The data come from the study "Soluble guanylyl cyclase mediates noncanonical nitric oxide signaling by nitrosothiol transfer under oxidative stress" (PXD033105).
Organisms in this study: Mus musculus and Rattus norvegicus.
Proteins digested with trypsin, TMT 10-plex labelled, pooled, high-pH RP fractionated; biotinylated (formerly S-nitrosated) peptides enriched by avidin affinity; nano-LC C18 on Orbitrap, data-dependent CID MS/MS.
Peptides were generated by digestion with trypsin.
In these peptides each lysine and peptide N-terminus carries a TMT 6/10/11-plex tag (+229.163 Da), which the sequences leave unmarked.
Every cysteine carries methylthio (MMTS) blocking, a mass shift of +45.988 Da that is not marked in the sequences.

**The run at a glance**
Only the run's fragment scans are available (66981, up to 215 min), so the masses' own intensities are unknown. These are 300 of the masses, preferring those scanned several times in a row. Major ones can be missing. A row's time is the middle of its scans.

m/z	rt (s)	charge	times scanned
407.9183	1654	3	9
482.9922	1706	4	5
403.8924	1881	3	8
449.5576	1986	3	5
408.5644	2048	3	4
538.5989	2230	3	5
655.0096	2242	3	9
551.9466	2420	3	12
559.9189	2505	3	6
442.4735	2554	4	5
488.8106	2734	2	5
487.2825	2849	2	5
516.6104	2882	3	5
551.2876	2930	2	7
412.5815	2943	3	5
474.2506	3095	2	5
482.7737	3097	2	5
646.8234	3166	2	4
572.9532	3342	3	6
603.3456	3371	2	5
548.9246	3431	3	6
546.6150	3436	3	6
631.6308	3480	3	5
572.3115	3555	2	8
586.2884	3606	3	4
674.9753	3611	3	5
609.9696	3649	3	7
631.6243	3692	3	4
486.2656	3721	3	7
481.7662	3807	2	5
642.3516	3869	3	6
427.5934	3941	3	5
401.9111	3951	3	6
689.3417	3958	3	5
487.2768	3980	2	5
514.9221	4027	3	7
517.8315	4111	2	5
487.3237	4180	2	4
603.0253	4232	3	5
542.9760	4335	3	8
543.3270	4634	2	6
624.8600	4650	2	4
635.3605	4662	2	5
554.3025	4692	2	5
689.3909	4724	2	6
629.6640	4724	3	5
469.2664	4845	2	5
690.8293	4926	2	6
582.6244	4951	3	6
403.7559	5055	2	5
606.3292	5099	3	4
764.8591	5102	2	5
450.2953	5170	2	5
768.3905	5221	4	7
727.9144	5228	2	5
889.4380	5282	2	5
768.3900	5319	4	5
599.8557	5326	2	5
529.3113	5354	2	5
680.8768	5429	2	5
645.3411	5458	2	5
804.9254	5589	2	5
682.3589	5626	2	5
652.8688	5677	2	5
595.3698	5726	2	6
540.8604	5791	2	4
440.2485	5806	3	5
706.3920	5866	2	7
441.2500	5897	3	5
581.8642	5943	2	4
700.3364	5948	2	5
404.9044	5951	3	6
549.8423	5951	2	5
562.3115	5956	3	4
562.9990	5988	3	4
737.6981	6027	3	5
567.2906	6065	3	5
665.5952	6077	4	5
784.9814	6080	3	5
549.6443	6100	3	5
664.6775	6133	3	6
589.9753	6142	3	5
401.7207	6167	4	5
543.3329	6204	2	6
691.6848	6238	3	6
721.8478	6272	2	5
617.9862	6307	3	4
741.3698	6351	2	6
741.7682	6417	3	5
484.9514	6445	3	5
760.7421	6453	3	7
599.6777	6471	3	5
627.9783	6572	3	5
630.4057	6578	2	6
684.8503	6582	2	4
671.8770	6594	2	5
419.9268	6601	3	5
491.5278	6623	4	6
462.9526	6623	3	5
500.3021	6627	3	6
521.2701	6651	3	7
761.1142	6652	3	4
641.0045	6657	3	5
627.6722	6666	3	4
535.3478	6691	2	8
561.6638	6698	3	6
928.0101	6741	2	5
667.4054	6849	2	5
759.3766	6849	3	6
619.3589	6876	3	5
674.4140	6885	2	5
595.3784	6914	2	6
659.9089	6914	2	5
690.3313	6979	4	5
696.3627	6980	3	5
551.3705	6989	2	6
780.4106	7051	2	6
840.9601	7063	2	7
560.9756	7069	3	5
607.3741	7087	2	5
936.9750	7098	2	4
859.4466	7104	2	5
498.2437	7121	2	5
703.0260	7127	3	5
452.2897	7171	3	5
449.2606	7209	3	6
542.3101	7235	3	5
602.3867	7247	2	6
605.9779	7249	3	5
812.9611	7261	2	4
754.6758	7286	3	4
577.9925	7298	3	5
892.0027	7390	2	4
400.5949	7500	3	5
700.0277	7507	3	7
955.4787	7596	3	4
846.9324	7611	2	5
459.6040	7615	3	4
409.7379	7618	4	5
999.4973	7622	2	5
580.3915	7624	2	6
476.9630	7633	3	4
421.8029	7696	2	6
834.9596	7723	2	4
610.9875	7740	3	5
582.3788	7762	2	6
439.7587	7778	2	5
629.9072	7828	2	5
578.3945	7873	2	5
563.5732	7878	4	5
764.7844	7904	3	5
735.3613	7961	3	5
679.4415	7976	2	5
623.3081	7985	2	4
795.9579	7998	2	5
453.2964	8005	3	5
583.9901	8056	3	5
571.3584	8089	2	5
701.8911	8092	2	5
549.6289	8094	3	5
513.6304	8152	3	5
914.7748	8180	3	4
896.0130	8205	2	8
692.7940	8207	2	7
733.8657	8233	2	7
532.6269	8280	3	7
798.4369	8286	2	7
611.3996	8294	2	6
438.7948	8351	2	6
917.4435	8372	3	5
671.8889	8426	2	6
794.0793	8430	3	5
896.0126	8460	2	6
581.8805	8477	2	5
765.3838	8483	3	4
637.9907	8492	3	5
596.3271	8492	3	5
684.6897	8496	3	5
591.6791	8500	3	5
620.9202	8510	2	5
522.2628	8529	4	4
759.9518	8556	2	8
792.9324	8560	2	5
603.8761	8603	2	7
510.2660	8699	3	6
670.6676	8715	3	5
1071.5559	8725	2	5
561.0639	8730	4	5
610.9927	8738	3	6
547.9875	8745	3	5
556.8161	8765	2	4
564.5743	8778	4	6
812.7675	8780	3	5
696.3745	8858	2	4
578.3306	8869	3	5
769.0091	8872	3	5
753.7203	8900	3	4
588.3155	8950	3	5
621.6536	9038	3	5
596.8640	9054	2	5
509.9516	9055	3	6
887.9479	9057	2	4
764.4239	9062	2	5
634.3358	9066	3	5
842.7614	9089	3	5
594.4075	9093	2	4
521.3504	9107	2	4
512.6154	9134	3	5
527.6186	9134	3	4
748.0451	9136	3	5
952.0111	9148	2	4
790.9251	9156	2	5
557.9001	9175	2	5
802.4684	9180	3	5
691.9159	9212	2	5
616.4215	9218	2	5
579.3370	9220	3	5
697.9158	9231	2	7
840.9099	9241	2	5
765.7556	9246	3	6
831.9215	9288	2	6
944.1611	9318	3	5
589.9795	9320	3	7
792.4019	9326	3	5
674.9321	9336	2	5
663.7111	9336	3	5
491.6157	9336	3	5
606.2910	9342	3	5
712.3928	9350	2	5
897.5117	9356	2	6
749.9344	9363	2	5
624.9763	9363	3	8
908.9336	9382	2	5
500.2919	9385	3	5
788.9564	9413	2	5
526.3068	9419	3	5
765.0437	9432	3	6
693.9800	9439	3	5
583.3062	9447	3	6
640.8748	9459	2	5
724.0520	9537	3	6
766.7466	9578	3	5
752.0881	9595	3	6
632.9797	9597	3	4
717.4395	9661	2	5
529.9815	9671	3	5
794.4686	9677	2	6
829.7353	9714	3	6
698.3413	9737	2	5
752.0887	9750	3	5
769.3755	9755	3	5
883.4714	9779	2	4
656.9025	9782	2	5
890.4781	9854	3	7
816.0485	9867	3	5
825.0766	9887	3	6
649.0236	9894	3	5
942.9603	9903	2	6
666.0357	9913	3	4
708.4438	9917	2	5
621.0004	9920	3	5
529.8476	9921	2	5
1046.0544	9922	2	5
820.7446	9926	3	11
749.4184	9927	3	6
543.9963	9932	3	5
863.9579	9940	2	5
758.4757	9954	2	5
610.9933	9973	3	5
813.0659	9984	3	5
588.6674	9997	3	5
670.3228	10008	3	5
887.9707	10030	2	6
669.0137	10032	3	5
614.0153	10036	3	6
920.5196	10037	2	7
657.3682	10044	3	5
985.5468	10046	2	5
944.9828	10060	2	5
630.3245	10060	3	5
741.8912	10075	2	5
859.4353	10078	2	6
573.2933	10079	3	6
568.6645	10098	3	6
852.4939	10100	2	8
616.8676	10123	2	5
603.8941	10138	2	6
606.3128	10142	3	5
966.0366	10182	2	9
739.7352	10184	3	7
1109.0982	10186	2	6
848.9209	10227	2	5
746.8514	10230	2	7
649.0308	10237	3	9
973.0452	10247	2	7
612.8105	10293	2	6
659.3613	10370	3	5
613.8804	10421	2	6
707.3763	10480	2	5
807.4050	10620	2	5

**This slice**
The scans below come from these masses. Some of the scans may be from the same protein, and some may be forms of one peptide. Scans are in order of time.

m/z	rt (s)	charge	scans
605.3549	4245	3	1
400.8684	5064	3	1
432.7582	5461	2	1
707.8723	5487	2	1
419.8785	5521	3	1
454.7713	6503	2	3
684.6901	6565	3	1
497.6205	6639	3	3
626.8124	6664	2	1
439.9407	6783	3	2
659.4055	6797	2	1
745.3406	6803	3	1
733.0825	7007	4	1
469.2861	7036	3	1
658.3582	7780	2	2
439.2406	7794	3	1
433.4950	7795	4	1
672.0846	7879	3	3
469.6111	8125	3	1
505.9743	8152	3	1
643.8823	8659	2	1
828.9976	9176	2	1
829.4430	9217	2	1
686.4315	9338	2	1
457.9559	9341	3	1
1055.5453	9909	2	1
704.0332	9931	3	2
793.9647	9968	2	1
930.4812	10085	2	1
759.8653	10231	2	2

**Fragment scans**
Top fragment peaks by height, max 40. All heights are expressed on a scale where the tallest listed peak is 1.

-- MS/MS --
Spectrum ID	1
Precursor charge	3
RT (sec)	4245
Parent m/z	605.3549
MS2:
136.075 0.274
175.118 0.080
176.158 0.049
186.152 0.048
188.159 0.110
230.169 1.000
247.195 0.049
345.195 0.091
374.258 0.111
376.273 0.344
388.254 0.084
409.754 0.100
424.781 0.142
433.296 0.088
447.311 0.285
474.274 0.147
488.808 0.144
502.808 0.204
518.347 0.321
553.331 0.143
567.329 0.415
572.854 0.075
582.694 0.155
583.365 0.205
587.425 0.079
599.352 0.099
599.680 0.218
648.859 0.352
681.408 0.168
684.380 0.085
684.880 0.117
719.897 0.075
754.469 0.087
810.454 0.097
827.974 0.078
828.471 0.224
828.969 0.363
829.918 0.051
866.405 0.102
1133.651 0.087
Matched peaks: 376.273: y1 +K | 447.311: y2 +A | 518.347: y3 +A | 681.408: y4 +Y | 810.454: y5 +E | 587.425: b1 +K | 388.254: b3(2+) +TS | 502.808: b5(2+) +TQ | 1133.651: b6 +E | 567.329: b6(2+) | 648.859: b7(2+) +Y | 684.380: b8(2+) +A | 719.897: b9(2+) +A | 599.352: parent-H2O(3+) | 599.680: parent-NH3(3+) | 136.075: Y immonium | 230.169: tag ion | 684.880: b8(2+) M+1
Leading candidate: KTSTQEYAAK
Confidence: 0.99
Protein: Calcium/calmodulin-dependent protein kinase type II subunit gamma (Camk2g, P11730, Rattus norvegicus)

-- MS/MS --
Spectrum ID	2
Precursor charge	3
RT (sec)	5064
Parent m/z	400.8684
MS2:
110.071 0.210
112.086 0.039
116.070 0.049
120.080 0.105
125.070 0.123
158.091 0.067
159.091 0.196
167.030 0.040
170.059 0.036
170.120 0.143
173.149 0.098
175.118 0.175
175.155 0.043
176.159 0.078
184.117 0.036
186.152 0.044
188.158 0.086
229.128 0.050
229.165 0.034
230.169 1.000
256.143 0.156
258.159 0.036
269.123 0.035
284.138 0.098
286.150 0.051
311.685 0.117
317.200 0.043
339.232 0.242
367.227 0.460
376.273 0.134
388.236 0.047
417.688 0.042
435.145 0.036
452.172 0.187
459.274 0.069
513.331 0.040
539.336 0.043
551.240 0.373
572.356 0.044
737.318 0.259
Matched peaks: 175.118: y1 +R | 452.172: y3 +CQ | 551.240: y4 +V | 737.318: y5 +W | 417.688: y6(2+) +P | 367.227: b1 +H | 184.117: b1(2+) | 158.091: y1-NH3 | 286.150: y2-NH3 | 435.145: y3-NH3 | 339.232: a1 | 256.143: internal PW-CO | 284.138: internal PW | 110.071: H immonium | 112.086: R-NH3 immonium | 159.091: W immonium | 230.169: tag ion
Leading candidate: HPWVCQR
Confidence: 0.99
Protein: Calcium/calmodulin-dependent protein kinase type II subunit gamma (Camk2g, P11730, Rattus norvegicus) (or a close relative)

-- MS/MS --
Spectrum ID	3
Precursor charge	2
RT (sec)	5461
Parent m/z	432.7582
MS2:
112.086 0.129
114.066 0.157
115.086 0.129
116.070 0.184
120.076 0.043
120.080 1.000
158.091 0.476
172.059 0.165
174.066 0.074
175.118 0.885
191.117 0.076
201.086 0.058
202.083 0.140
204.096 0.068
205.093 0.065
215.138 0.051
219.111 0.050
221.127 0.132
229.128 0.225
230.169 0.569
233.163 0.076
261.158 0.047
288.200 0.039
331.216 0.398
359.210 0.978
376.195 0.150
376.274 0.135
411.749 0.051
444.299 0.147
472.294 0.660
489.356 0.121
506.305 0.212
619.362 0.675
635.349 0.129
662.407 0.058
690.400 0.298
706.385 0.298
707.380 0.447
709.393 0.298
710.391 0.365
Matched peaks: no ion series assigned
Leading candidate: unassigned

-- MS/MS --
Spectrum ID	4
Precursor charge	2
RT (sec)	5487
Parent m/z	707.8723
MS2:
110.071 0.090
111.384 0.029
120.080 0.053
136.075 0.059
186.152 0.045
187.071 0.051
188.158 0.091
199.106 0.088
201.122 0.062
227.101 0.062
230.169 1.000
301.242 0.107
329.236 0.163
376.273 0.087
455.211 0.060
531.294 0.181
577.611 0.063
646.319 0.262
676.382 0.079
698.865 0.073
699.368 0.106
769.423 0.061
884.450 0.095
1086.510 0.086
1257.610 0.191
Matched peaks: 376.273: y1 +K | 769.423: y4 +EYT | 884.450: y5 +D | 1086.510: y7 +SD | 329.236: b1 +V | 531.294: b3 +SD | 646.319: b4 +D | 301.242: a1 | 698.865: parent-H2O(2+) | 136.075: Y immonium | 230.169: tag ion | 699.368: parent-H2O(2+) M+1
Leading candidate: VSDDEYTK
Confidence: 0.99
Protein: cGMP-dependent 3',5'-cyclic phosphodiesterase (Pde2a, Q01062, Rattus norvegicus)

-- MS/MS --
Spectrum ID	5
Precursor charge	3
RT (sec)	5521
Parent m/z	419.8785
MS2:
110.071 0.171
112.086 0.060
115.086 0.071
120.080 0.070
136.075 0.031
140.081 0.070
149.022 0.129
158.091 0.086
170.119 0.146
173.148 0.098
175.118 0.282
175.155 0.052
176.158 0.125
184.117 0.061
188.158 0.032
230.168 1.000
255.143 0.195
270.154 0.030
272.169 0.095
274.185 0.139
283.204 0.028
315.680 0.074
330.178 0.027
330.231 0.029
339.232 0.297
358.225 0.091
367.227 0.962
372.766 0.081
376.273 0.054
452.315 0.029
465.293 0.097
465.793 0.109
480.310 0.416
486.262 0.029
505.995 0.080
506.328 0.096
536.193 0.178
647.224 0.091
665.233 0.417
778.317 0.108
Matched peaks: 175.118: y1 +R | 272.169: y2 +P | 536.193: y4 +DC | 665.233: y5 +E | 778.317: y6 +I | 367.227: b1 +H | 184.117: b1(2+) | 480.310: b2 +I | 158.091: y1-NH3 | 255.143: y2-NH3 | 647.224: y5-H2O | 339.232: a1 | 452.315: a2 | 110.071: H immonium | 112.086: R-NH3 immonium | 230.168: tag ion
Leading candidate: HIIEDCPR
Confidence: 0.99
Protein: TNF receptor-associated factor 6 (Traf6, B5DF45, Rattus norvegicus)

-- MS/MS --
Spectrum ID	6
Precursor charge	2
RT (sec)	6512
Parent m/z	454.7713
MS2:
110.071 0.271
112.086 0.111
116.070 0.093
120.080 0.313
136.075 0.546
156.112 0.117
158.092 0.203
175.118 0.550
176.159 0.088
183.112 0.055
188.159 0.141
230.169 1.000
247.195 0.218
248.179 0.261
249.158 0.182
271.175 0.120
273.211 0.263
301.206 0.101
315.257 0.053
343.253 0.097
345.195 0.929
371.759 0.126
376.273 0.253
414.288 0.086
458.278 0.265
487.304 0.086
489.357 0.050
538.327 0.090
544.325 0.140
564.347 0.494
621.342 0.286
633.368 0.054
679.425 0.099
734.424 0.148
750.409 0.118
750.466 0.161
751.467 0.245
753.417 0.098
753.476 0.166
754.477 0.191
Matched peaks: no ion series assigned
Leading candidate: unassigned

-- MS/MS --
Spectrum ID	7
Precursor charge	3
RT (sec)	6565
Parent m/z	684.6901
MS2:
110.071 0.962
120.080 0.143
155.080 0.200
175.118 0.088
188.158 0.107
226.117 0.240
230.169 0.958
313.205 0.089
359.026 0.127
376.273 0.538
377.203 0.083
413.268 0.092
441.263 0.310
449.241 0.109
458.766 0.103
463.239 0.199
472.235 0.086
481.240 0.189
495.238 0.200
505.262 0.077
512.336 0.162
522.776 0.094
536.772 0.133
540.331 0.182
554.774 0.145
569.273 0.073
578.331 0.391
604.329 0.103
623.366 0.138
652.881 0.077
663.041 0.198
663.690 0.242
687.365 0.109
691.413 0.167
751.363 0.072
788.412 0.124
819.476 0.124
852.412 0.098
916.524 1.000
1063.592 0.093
Matched peaks: 376.273: y1 +K | 578.331: y3 +SD | 691.413: y4 +I | 819.476: y6 +GA | 916.524: y7 +P | 458.766: y7(2+) | 1063.592: y8 +F | 377.203: b1 +M(ox) | 505.262: b2 +Q | 604.329: b3 +V | 751.363: b4 +M(ox) | 852.412: b5 +T | 495.238: b6(2+) +H | 441.263: b2-CH4SO | 540.331: b3-CH4SO | 687.365: b4-CH4SO | 788.412: b5-CH4SO | 155.080: internal PG | 226.117: internal PGA | 110.071: H immonium | 120.080: F immonium | 230.169: tag ion
Leading candidate: M(ox)QVM(ox)THFPGAISDK
Confidence: 0.99
Protein: D-beta-hydroxybutyrate dehydrogenase, mitochondrial (Bdh1, P29147, Rattus norvegicus)

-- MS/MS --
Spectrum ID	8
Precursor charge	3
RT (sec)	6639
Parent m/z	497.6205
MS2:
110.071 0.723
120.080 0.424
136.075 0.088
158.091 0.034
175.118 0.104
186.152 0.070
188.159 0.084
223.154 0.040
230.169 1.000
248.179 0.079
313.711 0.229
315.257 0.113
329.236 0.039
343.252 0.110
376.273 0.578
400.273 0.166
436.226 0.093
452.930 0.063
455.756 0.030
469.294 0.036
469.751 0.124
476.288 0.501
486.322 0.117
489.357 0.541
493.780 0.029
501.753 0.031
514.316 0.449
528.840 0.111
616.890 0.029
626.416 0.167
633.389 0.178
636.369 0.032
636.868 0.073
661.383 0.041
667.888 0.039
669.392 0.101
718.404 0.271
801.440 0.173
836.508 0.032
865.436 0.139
Matched peaks: 376.273: y1 +K | 489.357: y2 +L | 626.416: y3 +H | 313.711: y3(2+) | 343.252: b1 +I | 400.273: b2 +G | 514.316: b3 +N | 661.383: b4 +F | 718.404: b5 +G | 865.436: b6 +M(ox) | 501.753: b7(2+) +H | 801.440: b6-CH4SO | 315.257: a1 | 486.322: a3 | 633.389: a4 | 476.288: parent-CH4SO(3+) | 110.071: H immonium | 120.080: F immonium | 230.169: tag ion
Leading candidate: IGNFGM(ox)HLK
Confidence: 0.99
Protein: TNF receptor-associated factor 6 (Traf6, B5DF45, Rattus norvegicus)

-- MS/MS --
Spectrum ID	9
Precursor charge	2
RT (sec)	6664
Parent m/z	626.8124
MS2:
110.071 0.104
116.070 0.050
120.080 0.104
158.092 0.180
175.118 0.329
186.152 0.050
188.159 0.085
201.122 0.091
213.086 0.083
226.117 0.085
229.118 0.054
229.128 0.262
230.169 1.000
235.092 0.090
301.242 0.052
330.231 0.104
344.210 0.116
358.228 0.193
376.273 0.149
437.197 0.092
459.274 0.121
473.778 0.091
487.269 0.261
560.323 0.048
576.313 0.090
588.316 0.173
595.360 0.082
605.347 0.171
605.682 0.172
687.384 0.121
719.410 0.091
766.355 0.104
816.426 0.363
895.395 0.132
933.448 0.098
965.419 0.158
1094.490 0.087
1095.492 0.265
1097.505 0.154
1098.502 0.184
Matched peaks: 175.118: y1 +R | 437.197: y3 +CL | 766.355: y6 +TVE | 895.395: y7 +E | 358.228: b1 +Q | 487.269: b2 +E | 588.316: b3 +T | 687.384: b4 +V | 816.426: b5 +E | 965.419: b6 +C | 158.092: y1-NH3 | 330.231: a1 | 459.274: a2 | 560.323: a3 | 230.169: tag ion
Leading candidate: QETVECLR
Confidence: 0.99
Protein: Calcium/calmodulin-dependent protein kinase type II subunit gamma (Camk2g, P11730, Rattus norvegicus)

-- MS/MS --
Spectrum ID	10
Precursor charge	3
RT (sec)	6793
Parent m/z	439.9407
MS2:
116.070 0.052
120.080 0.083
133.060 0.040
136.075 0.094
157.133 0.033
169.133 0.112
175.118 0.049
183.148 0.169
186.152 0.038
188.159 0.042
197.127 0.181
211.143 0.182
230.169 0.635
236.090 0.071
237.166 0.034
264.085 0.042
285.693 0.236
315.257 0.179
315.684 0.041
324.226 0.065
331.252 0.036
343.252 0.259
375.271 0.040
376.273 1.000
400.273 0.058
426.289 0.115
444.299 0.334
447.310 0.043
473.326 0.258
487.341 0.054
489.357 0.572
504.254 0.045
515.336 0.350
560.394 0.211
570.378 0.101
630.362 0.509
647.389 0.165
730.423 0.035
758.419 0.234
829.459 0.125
Matched peaks: 376.273: y1 +K | 489.357: y2 +L | 560.394: y3 +A | 343.252: b1 +I | 444.299: b2 +T | 515.336: b3 +A | 630.362: b4 +D | 758.419: b5 +Q | 829.459: b6 +A | 426.289: b2-H2O | 315.257: a1 | 487.341: a3 | 730.423: a5 | 230.169: tag ion
Leading candidate: ITADQALK
Confidence: 0.99
Protein: Calcium/calmodulin-dependent protein kinase type II subunit gamma (Camk2g, P11730, Rattus norvegicus)

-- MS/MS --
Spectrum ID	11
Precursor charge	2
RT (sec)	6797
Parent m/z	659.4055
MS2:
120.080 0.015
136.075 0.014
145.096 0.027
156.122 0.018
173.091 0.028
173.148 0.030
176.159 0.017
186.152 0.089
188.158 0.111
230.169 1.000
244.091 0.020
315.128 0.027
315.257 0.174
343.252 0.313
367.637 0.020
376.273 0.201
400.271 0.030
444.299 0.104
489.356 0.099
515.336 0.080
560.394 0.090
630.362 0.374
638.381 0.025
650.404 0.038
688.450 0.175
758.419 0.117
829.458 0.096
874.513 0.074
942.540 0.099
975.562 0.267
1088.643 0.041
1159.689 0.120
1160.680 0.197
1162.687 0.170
Same neutral mass as scan 10, in a different charge state and at about the same time. Recurring here: scan 10's b2, b3, b4, b5, b6, y1, y2 and y3.
Matched peaks: 376.273: y1 +K | 489.356: y2 +L | 560.394: y3 +A | 688.450: y4 +Q | 874.513: y6 +AD | 975.562: y7 +T | 343.252: b1 +I | 444.299: b2 +T | 515.336: b3 +A | 630.362: b4 +D | 758.419: b5 +Q | 829.458: b6 +A | 942.540: b7 +L | 315.257: a1 | 650.404: parent-H2O(2+) | 145.096: internal TA-CO | 173.091: internal TA | 244.091: internal DQ | 315.128: internal ADQ | 230.169: tag ion
Leading candidate: ITADQALK
Confidence: 0.99
Protein: Calcium/calmodulin-dependent protein kinase type II subunit gamma (Camk2g, P11730, Rattus norvegicus)

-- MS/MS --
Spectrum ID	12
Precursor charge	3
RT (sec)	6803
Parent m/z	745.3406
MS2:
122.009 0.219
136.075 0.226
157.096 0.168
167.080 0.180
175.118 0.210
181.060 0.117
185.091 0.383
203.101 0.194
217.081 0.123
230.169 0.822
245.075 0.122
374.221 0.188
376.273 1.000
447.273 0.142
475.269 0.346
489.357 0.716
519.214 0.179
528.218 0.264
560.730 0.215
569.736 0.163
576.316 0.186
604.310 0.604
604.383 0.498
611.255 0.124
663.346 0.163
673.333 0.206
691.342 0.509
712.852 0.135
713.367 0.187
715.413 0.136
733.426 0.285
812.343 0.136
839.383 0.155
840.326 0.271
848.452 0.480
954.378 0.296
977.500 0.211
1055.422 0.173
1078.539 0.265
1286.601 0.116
Matched peaks: 376.273: y1 +K | 489.357: y2 +L | 604.383: y3 +D | 733.426: y4 +E | 848.452: y5 +D | 977.500: y6 +E | 1078.539: y7 +T | 374.221: b2 +GS | 475.269: b3 +T | 604.310: b4 +E | 691.342: b5 +S | 954.378: b7 +CN | 1055.422: b8 +T | 715.413: y4-H2O | 673.333: b5-H2O | 447.273: a3 | 576.316: a4 | 663.346: a5 | 185.091: internal TT-H2O | 203.101: internal TT | 217.081: internal ES | 245.075: internal ED | 230.169: tag ion
Leading candidate: GSTESCNTTTEDEDLK
Confidence: 0.99
Protein: Calcium/calmodulin-dependent protein kinase type II subunit gamma (Camk2g, P11730, Rattus norvegicus)

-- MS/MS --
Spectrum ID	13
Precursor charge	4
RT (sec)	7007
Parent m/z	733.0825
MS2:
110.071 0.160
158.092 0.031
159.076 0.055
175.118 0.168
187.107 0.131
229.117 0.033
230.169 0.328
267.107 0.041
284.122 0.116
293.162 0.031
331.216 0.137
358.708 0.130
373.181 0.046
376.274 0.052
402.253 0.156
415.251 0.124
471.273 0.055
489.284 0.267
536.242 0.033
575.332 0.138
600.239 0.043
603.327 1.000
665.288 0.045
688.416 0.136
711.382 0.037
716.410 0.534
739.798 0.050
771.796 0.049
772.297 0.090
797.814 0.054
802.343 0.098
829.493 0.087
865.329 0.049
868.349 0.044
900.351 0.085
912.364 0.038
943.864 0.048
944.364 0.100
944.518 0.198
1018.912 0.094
Matched peaks: 175.118: y1 +R | 600.239: y4 +YM(ox)D | 771.796: y12(2+) | 900.351: y15(2+) +AAD | 943.864: y16(2+) +S | 331.216: b1 +T | 402.253: b2 +A | 489.284: b3 +S | 603.327: b4 +N | 716.410: b5 +I | 829.493: b6 +I | 944.518: b7 +D | 158.092: y1-NH3 | 373.181: y3-CH4SO | 536.242: y4-CH4SO | 665.288: y5-CH4SO | 802.343: y6-CH4SO | 739.798: y12-CH4SO(2+) | 868.349: y15-CH4SO(2+) | 471.273: b3-H2O | 575.332: a4 | 688.416: a5 | 159.076: internal AS | 187.107: internal VS | 229.117: internal ID | 267.107: internal HE | 110.071: H immonium | 230.169: tag ion | 772.297: y12(2+) M+1 | 944.364: y16(2+) M+1
Leading candidate: TASNIIDVSAADSQGM(ox)EQHEYM(ox)DR
Confidence: 0.99
Protein: Ragulator complex protein LAMTOR1 (Lamtor1, Q6P791, Rattus norvegicus)

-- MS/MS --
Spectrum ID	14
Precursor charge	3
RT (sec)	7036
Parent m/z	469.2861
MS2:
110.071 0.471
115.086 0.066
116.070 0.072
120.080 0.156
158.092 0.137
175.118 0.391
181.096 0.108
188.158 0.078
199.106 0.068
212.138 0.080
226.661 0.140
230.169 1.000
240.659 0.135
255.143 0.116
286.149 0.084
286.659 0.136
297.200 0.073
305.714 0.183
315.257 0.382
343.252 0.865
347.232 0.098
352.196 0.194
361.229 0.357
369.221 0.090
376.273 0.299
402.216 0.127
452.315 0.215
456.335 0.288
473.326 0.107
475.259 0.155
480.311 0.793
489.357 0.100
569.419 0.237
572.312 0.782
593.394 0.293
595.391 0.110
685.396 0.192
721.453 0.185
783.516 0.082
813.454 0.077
Matched peaks: 175.118: y1 +R | 475.259: y4 +TAQ | 572.312: y5 +P | 286.659: y5(2+) | 685.396: y6 +L | 813.454: y7 +Q | 343.252: b1 +L | 480.311: b2 +H | 240.659: b2(2+) | 593.394: b3 +L | 297.200: b3(2+) | 721.453: b4 +Q | 361.229: b4(2+) | 158.092: y1-NH3 | 286.149: y2-NH3 | 315.257: a1 | 452.315: a2 | 181.096: internal PT-H2O | 199.106: internal PT | 110.071: H immonium | 230.169: tag ion
Leading candidate: LHLQLPTAQR
Confidence: 0.99
Protein: TNF receptor-associated factor 6 (Traf6, B5DF45, Rattus norvegicus)

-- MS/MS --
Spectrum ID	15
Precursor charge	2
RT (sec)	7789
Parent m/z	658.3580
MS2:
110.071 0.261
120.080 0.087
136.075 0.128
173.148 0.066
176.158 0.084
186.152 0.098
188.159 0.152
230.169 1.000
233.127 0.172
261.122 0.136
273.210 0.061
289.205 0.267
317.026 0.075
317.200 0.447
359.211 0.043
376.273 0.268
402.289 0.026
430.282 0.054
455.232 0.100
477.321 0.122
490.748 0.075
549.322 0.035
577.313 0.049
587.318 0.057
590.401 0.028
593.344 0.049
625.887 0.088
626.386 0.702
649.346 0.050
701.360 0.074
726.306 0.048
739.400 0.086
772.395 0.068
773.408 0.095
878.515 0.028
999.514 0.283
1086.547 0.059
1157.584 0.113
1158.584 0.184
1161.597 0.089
Matched peaks: 376.273: y1 +K | 477.321: y2 +T | 590.401: y3 +I | 739.400: y4 +C | 999.514: y6 +PY | 317.200: b1 +S | 577.313: b3 +PY | 726.306: b4 +C | 289.205: a1 | 549.322: a3 | 649.346: parent-H2O(2+) | 136.075: Y immonium | 230.169: tag ion
Leading candidate: SPYCITK
Confidence: 0.99
Protein: D-beta-hydroxybutyrate dehydrogenase, mitochondrial (Bdh1, P29147, Rattus norvegicus)

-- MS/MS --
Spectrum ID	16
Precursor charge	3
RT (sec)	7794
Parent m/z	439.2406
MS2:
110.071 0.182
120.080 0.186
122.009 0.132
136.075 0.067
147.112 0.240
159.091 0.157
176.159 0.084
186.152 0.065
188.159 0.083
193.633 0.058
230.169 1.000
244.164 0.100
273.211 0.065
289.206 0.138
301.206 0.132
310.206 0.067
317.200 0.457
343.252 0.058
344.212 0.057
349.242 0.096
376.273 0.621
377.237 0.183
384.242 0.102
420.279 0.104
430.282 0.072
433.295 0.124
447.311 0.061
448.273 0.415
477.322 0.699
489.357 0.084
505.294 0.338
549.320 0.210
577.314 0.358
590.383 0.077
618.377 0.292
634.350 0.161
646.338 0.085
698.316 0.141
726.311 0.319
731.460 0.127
The same neutral mass as scan 15, in a different charge state and at about the same time. The peaks in common include scan 15's b1, b3, b4, y1 and y2.
Matched peaks: 376.273: y1 +K | 477.322: y2 +T | 317.200: b1 +S | 577.314: b3 +PY | 726.311: b4 +C | 289.206: a1 | 549.320: a3 | 698.316: a4 | 136.075: Y immonium | 230.169: tag ion
Leading candidate: SPYCITK
Confidence: 0.98
Protein: D-beta-hydroxybutyrate dehydrogenase, mitochondrial (Bdh1, P29147, Rattus norvegicus)

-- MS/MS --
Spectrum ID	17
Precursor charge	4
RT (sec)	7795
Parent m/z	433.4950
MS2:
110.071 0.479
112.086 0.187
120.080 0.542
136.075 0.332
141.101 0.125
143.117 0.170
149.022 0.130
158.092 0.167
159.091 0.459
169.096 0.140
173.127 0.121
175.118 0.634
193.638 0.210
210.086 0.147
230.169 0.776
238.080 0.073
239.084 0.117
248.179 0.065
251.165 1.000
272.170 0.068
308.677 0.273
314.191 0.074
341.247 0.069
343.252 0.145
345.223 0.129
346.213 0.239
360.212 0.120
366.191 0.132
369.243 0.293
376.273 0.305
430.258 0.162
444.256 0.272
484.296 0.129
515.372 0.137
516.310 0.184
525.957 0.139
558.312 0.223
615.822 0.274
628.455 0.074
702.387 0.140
Matched peaks: 175.118: y1 +R | 251.165: y4(2+) +GLR | 308.677: y5(2+) +D | 366.191: y6(2+) +D | 193.638: b1(2+) +R | 360.212: b3(2+) +FW | 444.256: b5(2+) +PA | 558.312: b7(2+) +ID | 615.822: b8(2+) +D | 158.092: y1-NH3 | 314.191: y2-NH3 | 484.296: y4-NH3 | 516.310: b2-NH3 | 702.387: b3-NH3 | 141.101: internal PA-CO | 169.096: internal PA | 112.086: R-NH3 immonium | 120.080: F immonium | 159.091: W immonium | 230.169: tag ion
Leading candidate: RFWPAIDDGLRR
Confidence: 0.99
Protein: 5'-3' exonuclease PLD3 (Pld3, Q5FVH2, Rattus norvegicus)

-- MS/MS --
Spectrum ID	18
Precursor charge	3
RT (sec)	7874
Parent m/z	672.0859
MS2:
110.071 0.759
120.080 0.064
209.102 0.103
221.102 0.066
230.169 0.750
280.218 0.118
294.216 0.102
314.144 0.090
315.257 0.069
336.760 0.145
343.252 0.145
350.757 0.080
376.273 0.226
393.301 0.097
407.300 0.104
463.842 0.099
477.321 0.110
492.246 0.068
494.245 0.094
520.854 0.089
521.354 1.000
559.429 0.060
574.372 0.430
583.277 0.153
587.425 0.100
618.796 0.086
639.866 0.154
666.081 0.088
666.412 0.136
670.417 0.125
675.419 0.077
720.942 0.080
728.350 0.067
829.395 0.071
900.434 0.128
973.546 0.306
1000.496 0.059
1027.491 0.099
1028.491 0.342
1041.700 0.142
Matched peaks: 376.273: y1 +K | 477.321: y2 +T | 574.372: y3 +P | 675.419: y4 +T | 973.546: y7 +PSN | 587.425: b1 +K | 294.216: b1(2+) | 350.757: b2(2+) +L | 407.300: b3(2+) +L | 463.842: b4(2+) +L | 1041.700: b5 +D | 521.354: b5(2+) | 670.417: b8(2+) +PSN | 720.942: b9(2+) +T | 559.429: a1 | 666.081: parent-H2O(3+) | 666.412: parent-NH3(3+) | 230.169: tag ion
Leading candidate: KLLLDPSNTPTK
Confidence: 0.99
Protein: Ragulator complex protein LAMTOR1 (Lamtor1, Q6P791, Rattus norvegicus)

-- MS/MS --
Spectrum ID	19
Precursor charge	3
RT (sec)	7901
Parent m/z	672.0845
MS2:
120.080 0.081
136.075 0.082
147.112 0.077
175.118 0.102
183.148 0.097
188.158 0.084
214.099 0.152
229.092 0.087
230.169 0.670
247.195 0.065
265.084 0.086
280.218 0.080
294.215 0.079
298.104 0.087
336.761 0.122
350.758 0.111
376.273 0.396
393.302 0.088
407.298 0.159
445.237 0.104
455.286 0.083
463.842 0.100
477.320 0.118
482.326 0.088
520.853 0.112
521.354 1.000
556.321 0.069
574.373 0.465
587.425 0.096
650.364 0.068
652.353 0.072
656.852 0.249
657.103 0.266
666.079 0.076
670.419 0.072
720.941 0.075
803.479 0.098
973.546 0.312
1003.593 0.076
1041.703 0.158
The same precursor as scan 18 and at about the same time. Shared peaks include scan 18's b5, b5(2+), b8(2+), b9(2+), y1, y2, y3 and y7.
Matched peaks: 376.273: y1 +K | 477.320: y2 +T | 574.373: y3 +P | 973.546: y7 | 587.425: b1 +K | 294.215: b1(2+) | 350.758: b2(2+) +L | 407.298: b3(2+) +L | 463.842: b4(2+) +L | 1041.703: b5 +D | 521.354: b5(2+) | 670.419: b8(2+) +PSN | 720.941: b9(2+) +T | 666.079: parent-H2O(3+) | 455.286: internal LLLD | 230.169: tag ion
Leading candidate: KLLLDPSNTPTK
Confidence: 0.99
Protein: Ragulator complex protein LAMTOR1 (Lamtor1, Q6P791, Rattus norvegicus)

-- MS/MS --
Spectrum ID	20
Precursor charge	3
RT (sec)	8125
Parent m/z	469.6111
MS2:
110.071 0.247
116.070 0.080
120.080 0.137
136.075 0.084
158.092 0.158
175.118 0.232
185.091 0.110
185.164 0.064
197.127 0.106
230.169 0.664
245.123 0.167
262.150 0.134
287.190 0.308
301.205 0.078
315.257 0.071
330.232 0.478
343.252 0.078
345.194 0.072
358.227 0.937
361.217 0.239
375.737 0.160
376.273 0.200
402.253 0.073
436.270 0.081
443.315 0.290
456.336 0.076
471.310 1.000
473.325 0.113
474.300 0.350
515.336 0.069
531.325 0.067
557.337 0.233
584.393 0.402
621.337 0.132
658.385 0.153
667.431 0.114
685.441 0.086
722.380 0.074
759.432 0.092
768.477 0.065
Matched peaks: 175.118: y1 +R | 262.150: y2 +S | 361.217: y3 +V | 474.300: y4 +L | 621.337: y5 +M(ox) | 722.380: y6 +T | 287.190: b1 +G | 358.227: b2 +A | 471.310: b3 +I | 584.393: b4 +L | 685.441: b5 +T | 158.092: y1-NH3 | 245.123: y2-NH3 | 557.337: y5-CH4SO | 658.385: y6-CH4SO | 759.432: y7-CH4SO | 667.431: b5-H2O | 768.477: b6-H2O | 330.232: a2 | 443.315: a3 | 230.169: tag ion
Leading candidate: GAILTTM(ox)LVSR
Confidence: 0.99
Protein: Calcium/calmodulin-dependent protein kinase type II subunit gamma (Camk2g, P11730, Rattus norvegicus)

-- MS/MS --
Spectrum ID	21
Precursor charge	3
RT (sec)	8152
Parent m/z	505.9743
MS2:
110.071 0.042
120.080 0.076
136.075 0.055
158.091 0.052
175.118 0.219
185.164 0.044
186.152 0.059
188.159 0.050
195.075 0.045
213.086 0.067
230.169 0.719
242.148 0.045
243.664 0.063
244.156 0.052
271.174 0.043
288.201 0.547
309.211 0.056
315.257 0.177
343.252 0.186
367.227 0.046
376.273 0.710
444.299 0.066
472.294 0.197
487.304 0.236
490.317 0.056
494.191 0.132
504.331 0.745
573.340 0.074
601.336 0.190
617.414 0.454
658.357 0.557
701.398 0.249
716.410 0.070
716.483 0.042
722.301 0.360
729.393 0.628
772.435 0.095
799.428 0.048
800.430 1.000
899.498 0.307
Matched peaks: 376.273: y1 +K | 504.331: y2 +Q | 617.414: y3 +L | 309.211: y3(2+) | 716.483: y4 +V | 343.252: b1 +I | 472.294: b2 +Q(deam) | 601.336: b3 +E | 658.357: b4 +G | 729.393: b5 +A | 800.430: b6 +A | 899.498: b7 +V | 487.304: y2-NH3 | 244.156: y2-NH3(2+) | 315.257: a1 | 444.299: a2 | 573.340: a3 | 701.398: a5 | 772.435: a6 | 242.148: internal LQ | 230.169: tag ion
Leading candidate: IQ(deam)EGAAVLQK
Confidence: 0.99
Protein: ADP-ribosylation factor 4 (Arf4, P61751, Rattus norvegicus)

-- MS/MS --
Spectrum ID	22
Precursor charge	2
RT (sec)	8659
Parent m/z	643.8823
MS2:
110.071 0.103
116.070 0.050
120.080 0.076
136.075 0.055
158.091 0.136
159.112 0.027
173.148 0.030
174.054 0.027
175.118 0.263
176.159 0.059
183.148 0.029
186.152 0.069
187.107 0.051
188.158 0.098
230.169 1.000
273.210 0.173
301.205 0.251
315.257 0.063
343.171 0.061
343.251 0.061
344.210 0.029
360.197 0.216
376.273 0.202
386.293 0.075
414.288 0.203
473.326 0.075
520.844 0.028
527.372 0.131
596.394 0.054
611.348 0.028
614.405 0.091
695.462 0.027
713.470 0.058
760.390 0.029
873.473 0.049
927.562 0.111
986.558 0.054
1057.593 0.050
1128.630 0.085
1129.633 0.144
Matched peaks: 175.118: y1 +R | 360.197: y3 +NA | 760.390: y7 | 873.473: y8 +L | 986.558: y9 +L | 301.205: b1 +A | 414.288: b2 +L | 527.372: b3 +L | 614.405: b4 +S | 713.470: b5 +V | 927.562: b7 +VD | 158.091: y1-NH3 | 343.171: y3-NH3 | 596.394: b4-H2O | 695.462: b5-H2O | 273.210: a1 | 386.293: a2 | 159.112: internal SV-CO | 187.107: internal SV | 230.169: tag ion
Leading candidate: ALLSVVDNAR
Confidence: 0.99
Protein: 5'-3' exonuclease PLD3 (Pld3, Q5FVH2, Rattus norvegicus)

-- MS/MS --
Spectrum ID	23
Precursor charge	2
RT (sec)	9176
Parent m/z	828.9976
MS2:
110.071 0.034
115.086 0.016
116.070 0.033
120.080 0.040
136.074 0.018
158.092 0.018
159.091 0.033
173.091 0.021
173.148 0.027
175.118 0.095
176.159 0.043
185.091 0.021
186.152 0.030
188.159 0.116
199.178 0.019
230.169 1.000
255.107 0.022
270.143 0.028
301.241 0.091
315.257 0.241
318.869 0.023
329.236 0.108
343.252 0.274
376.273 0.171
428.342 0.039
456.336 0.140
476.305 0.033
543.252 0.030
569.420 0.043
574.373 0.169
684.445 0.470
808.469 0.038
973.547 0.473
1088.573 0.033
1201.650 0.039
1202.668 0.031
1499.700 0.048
Relative to scan 19, this peptide measures about 357.25 Da lighter. The peaks in common include scan 19's y1, y3 and y7. Shifted by that mass: scan 19's b5 to 684.445 (b4 here).
Matched peaks: 376.273: y1 +K | 574.373: y3 +PT | 973.547: y7 | 1088.573: y8 +D | 1201.650: y9 +L | 343.252: b1 +L | 456.336: b2 +L | 569.420: b3 +L | 684.445: b4 +D | 315.257: a1 | 428.342: a2 | 185.091: internal PS | 230.169: tag ion
Leading candidate: LLLDPSNTPTK
Confidence: 0.99
Protein: Ragulator complex protein LAMTOR1 (Lamtor1, Q6P791, Rattus norvegicus)

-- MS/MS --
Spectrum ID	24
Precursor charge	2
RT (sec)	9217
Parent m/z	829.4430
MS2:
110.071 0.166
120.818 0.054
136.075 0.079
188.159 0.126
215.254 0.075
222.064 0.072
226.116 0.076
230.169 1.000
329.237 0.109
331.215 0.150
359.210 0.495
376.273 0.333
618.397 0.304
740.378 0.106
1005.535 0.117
Matched peaks: 376.273: y1 +K | 618.397: y3 +LE | 1005.535: y7 | 359.210: b1 +E | 740.378: b4 +FFS | 331.215: a1 | 230.169: tag ion
Leading candidate: EFFSQGDLEK
Confidence: 0.99
Protein: cGMP-dependent 3',5'-cyclic phosphodiesterase (Pde2a, Q01062, Rattus norvegicus)

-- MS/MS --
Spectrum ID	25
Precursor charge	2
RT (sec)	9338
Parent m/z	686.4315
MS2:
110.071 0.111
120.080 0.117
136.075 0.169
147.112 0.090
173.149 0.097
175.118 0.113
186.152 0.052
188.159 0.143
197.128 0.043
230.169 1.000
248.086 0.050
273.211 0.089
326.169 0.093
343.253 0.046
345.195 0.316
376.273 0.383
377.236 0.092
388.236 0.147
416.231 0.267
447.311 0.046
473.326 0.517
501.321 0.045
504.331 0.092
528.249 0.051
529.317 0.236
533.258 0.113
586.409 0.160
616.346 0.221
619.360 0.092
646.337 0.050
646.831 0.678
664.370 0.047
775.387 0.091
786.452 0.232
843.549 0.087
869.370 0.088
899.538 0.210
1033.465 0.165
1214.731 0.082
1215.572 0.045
Matched peaks: 376.273: y1 +K | 473.326: y2 +P | 586.409: y3 +L | 843.549: y6 +SAV | 345.195: b1 +D | 416.231: b2 +A | 529.317: b3 +L | 616.346: b4 +S | 786.452: b6 +AV | 899.538: b7 +L | 388.236: a2 | 501.321: a3 | 230.169: tag ion
Leading candidate: DALSAVLPK
Confidence: 0.99
Protein: cGMP-dependent 3',5'-cyclic phosphodiesterase (Pde2a, Q01062, Rattus norvegicus)

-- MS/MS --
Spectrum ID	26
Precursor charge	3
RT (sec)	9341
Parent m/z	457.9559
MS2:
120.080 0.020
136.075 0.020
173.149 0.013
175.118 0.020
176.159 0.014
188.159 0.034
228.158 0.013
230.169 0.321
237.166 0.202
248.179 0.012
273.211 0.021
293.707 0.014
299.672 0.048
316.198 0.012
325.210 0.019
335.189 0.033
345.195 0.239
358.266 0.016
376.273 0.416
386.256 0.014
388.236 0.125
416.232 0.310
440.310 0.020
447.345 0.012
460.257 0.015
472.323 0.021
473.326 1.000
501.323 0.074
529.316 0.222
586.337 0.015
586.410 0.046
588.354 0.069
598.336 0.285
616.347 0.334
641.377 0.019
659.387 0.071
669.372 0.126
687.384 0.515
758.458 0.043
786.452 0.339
The same neutral mass as scan 25, at another charge and at about the same time. Shared peaks include that scan's b1, b2, b3, b4, b6, y1, y2 and y3.
Matched peaks: 376.273: y1 +K | 473.326: y2 +P | 237.166: y2(2+) | 586.410: y3 +L | 293.707: y3(2+) | 345.195: b1 +D | 416.232: b2 +A | 529.316: b3 +L | 616.347: b4 +S | 687.384: b5 +A | 786.452: b6 +V | 598.336: b4-H2O | 669.372: b5-H2O | 388.236: a2 | 501.323: a3 | 588.354: a4 | 659.387: a5 | 758.458: a6 | 230.169: tag ion
Leading candidate: DALSAVLPK
Confidence: 0.99
Protein: cGMP-dependent 3',5'-cyclic phosphodiesterase (Pde2a, Q01062, Rattus norvegicus)

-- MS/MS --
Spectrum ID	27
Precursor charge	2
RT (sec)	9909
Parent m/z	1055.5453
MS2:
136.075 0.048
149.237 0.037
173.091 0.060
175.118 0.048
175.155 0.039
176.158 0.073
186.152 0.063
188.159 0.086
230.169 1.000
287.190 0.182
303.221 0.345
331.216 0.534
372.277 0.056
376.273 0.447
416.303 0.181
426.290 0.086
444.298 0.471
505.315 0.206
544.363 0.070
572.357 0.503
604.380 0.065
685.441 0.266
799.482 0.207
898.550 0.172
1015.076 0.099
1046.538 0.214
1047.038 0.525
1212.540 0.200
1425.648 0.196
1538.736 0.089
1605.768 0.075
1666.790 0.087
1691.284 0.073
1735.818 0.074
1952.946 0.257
Matched peaks: 376.273: y1 +K | 505.315: y2 +E | 604.380: y3 +V | 1212.540: y8 | 1425.648: y10 +NV | 1538.736: y11 +L | 1666.790: y12 +Q | 331.216: b1 +T | 444.298: b2 +I | 572.357: b3 +Q | 685.441: b4 +L | 799.482: b5 +N | 898.550: b6 +V | 1605.768: b12 | 426.290: b2-H2O | 303.221: a1 | 416.303: a2 | 544.363: a3 | 1046.538: parent-H2O(2+) | 1047.038: parent-NH3(2+) | 230.169: tag ion
Leading candidate: TIQLNVCNSEEVEK
Confidence: 0.99
Protein: D-beta-hydroxybutyrate dehydrogenase, mitochondrial (Bdh1, P29147, Rattus norvegicus)

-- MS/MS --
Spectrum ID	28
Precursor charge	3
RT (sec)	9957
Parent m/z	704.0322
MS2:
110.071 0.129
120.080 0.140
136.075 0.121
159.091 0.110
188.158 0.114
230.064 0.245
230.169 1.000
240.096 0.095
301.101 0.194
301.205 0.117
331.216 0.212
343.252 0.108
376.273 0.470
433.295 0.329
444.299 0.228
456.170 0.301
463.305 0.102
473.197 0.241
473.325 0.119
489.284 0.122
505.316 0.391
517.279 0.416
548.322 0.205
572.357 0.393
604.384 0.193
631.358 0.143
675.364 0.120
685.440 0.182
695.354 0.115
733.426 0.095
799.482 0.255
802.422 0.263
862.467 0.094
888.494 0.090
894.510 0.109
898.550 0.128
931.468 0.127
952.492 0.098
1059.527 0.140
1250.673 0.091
Same neutral mass as scan 27, at another charge. Recurring here: that scan's b2, b3, b4, b5, b6, y1, y2 and y3.
Matched peaks: 376.273: y1 +K | 505.316: y2 +E | 604.384: y3 +V | 733.426: y4 +E | 862.467: y5 +E | 331.216: b1 +T | 444.299: b2 +I | 572.357: b3 +Q | 685.440: b4 +L | 799.482: b5 +N | 898.550: b6 +V | 230.169: tag ion
Leading candidate: TIQLNVCNSEEVEK
Confidence: 0.99
Protein: D-beta-hydroxybutyrate dehydrogenase, mitochondrial (Bdh1, P29147, Rattus norvegicus)

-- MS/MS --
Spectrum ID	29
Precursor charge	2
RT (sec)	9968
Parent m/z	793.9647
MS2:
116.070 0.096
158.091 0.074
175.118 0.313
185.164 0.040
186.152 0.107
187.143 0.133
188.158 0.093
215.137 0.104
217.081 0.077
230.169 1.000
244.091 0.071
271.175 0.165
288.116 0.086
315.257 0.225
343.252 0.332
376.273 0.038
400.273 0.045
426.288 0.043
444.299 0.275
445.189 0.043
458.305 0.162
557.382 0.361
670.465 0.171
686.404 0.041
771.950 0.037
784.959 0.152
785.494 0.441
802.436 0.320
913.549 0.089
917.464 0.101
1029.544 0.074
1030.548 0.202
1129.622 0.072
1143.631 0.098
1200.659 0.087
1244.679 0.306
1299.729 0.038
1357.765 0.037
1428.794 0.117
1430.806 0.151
Matched peaks: 175.118: y1 +R | 458.305: y4 +AVI | 802.436: y7 +QSE | 917.464: y8 +D | 1030.548: y9 +L | 1143.631: y10 +I | 1244.679: y11 +T | 343.252: b1 +L | 444.299: b2 +T | 557.382: b3 +I | 670.465: b4 +L | 785.494: b5 +D | 913.549: b6 +Q | 1129.622: b8 +SE | 1200.659: b9 +A | 1299.729: b10 +V | 158.091: y1-NH3 | 271.175: y2-NH3 | 426.288: b2-H2O | 315.257: a1 | 784.959: parent-H2O(2+) | 187.143: internal TI-CO | 215.137: internal TI | 217.081: internal SE | 244.091: internal DQ | 288.116: internal SEA | 230.169: tag ion
Leading candidate: LTILDQSEAVIR
Confidence: 0.99
Protein: TNF receptor-associated factor 6 (Traf6, B5DF45, Rattus norvegicus)

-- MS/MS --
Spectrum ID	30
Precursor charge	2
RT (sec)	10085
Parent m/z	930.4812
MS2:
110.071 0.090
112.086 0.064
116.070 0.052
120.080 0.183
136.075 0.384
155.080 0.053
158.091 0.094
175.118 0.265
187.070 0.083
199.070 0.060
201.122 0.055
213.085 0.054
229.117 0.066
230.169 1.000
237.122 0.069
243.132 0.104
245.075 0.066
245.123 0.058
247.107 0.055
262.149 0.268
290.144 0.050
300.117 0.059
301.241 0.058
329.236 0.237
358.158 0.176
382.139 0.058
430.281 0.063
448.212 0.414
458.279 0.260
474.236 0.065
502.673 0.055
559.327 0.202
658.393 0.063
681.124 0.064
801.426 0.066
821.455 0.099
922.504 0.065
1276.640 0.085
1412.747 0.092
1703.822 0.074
Matched peaks: 175.118: y1 +R | 262.149: y2 +S | 448.212: y4 +GE | 329.236: b1 +V | 458.279: b2 +E | 559.327: b3 +T | 658.393: b4 +V | 821.455: b5 +Y | 922.504: b6 +T | 1412.747: b10 | 158.091: y1-NH3 | 245.123: y2-NH3 | 301.241: a1 | 430.281: a2 | 187.070: internal GE | 201.122: internal TV | 112.086: R-NH3 immonium | 136.075: Y immonium | 230.169: tag ion
Leading candidate: VETVYTYLVDGESR
Confidence: 0.99
Protein: cGMP-dependent 3',5'-cyclic phosphodiesterase (Pde2a, Q01062, Rattus norvegicus)

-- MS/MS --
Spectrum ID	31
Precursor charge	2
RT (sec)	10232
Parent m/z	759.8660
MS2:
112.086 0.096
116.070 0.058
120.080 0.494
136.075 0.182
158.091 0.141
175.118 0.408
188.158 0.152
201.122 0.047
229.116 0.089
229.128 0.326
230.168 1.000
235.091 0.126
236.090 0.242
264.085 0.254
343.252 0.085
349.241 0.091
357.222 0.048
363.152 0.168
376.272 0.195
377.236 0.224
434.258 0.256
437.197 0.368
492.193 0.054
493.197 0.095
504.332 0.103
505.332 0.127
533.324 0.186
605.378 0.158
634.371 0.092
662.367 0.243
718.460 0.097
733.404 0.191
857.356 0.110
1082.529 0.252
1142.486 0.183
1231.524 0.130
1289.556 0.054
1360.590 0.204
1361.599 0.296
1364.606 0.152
Matched peaks: 175.118: y1 +R | 437.197: y3 +CL | 857.356: y7 | 1142.486: y10 +GVE | 377.236: b1 +F | 434.258: b2 +G | 533.324: b3 +V | 662.367: b4 +E | 733.404: b5 +A | 1082.529: b8 +FSD | 1231.524: b9 +C | 158.091: y1-NH3 | 349.241: a1 | 505.332: a3 | 634.371: a4 | 201.122: internal VE-CO | 229.116: internal VE | 112.086: R-NH3 immonium | 120.080: F immonium | 230.168: tag ion
Leading candidate: FGVEAFSDCLR
Confidence: 0.99
Protein: D-beta-hydroxybutyrate dehydrogenase, mitochondrial (Bdh1, P29147, Rattus norvegicus)

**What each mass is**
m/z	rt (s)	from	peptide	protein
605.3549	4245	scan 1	KTSTQEYAAK	Camk2g
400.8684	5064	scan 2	HPWVCQR	Camk2g (or a close relative)
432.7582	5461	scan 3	unlabelled	-
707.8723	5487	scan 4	VSDDEYTK	Pde2a
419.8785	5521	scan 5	HIIEDCPR	Traf6
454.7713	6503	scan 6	unlabelled	-
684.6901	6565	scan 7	M(ox)QVM(ox)THFPGAISDK	Bdh1
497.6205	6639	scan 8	IGNFGM(ox)HLK	Traf6
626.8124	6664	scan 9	QETVECLR	Camk2g
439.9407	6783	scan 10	ITADQALK	Camk2g
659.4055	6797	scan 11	ITADQALK	Camk2g
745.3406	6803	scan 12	GSTESCNTTTEDEDLK	Camk2g
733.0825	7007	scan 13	TASNIIDVSAADSQGM(ox)EQHEYM(ox)DR	Lamtor1
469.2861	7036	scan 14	LHLQLPTAQR	Traf6
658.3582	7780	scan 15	SPYCITK	Bdh1
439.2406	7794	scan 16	SPYCITK	Bdh1
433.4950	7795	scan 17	RFWPAIDDGLRR	Pld3
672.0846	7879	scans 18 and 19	KLLLDPSNTPTK	Lamtor1
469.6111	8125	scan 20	GAILTTM(ox)LVSR	Camk2g
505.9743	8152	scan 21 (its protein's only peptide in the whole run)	IQ(deam)EGAAVLQK	Arf4 (rests on one peptide)
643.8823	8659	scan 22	ALLSVVDNAR	Pld3
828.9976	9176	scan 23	LLLDPSNTPTK	Lamtor1
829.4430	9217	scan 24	EFFSQGDLEK	Pde2a
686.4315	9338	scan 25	DALSAVLPK	Pde2a
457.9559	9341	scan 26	DALSAVLPK	Pde2a
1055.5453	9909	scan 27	TIQLNVCNSEEVEK	Bdh1
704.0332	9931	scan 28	TIQLNVCNSEEVEK	Bdh1
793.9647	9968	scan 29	LTILDQSEAVIR	Traf6
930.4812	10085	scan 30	VETVYTYLVDGESR	Pde2a
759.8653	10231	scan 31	FGVEAFSDCLR	Bdh1

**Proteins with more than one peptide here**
- Scans 1, 2, 9, 10, 11, 12 and 20: 6 peptides of Calcium/calmodulin-dependent protein kinase type II subunit gamma (Camk2g, P11730, Rattus norvegicus). These scans cover residues 34-43, 261-275, 285-292, 302-312 and 378-393 of its 527 residues. 1 of the peptides could also come from a close relative.
- Scans 4, 24, 25, 26 and 30: 4 peptides of cGMP-dependent 3',5'-cyclic phosphodiesterase (Pde2a, Q01062, Rattus norvegicus). These scans cover residues 60-82, 565-572 and 817-826 of its 928 residues.
- Scans 5, 8, 14 and 29: 4 peptides of TNF receptor-associated factor 6 (Traf6, B5DF45, Rattus norvegicus). These scans cover residues 177-184, 365-373, 401-410 and 440-451 of its 530 residues.
- Scans 7, 15, 16, 27, 28 and 31: 4 peptides of D-beta-hydroxybutyrate dehydrogenase, mitochondrial (Bdh1, P29147, Rattus norvegicus). These scans cover residues 109-122, 206-223 and 326-339 of its 343 residues.
- Scans 13, 18, 19 and 23: 3 peptides of Ragulator complex protein LAMTOR1 (Lamtor1, Q6P791, Rattus norvegicus). These scans cover residues 20-31 and 61-84 of its 161 residues.
- Scans 17 and 22: 2 peptides of 5'-3' exonuclease PLD3 (Pld3, Q5FVH2, Rattus norvegicus). These scans cover residues 308-317 and 338-349 of its 488 residues.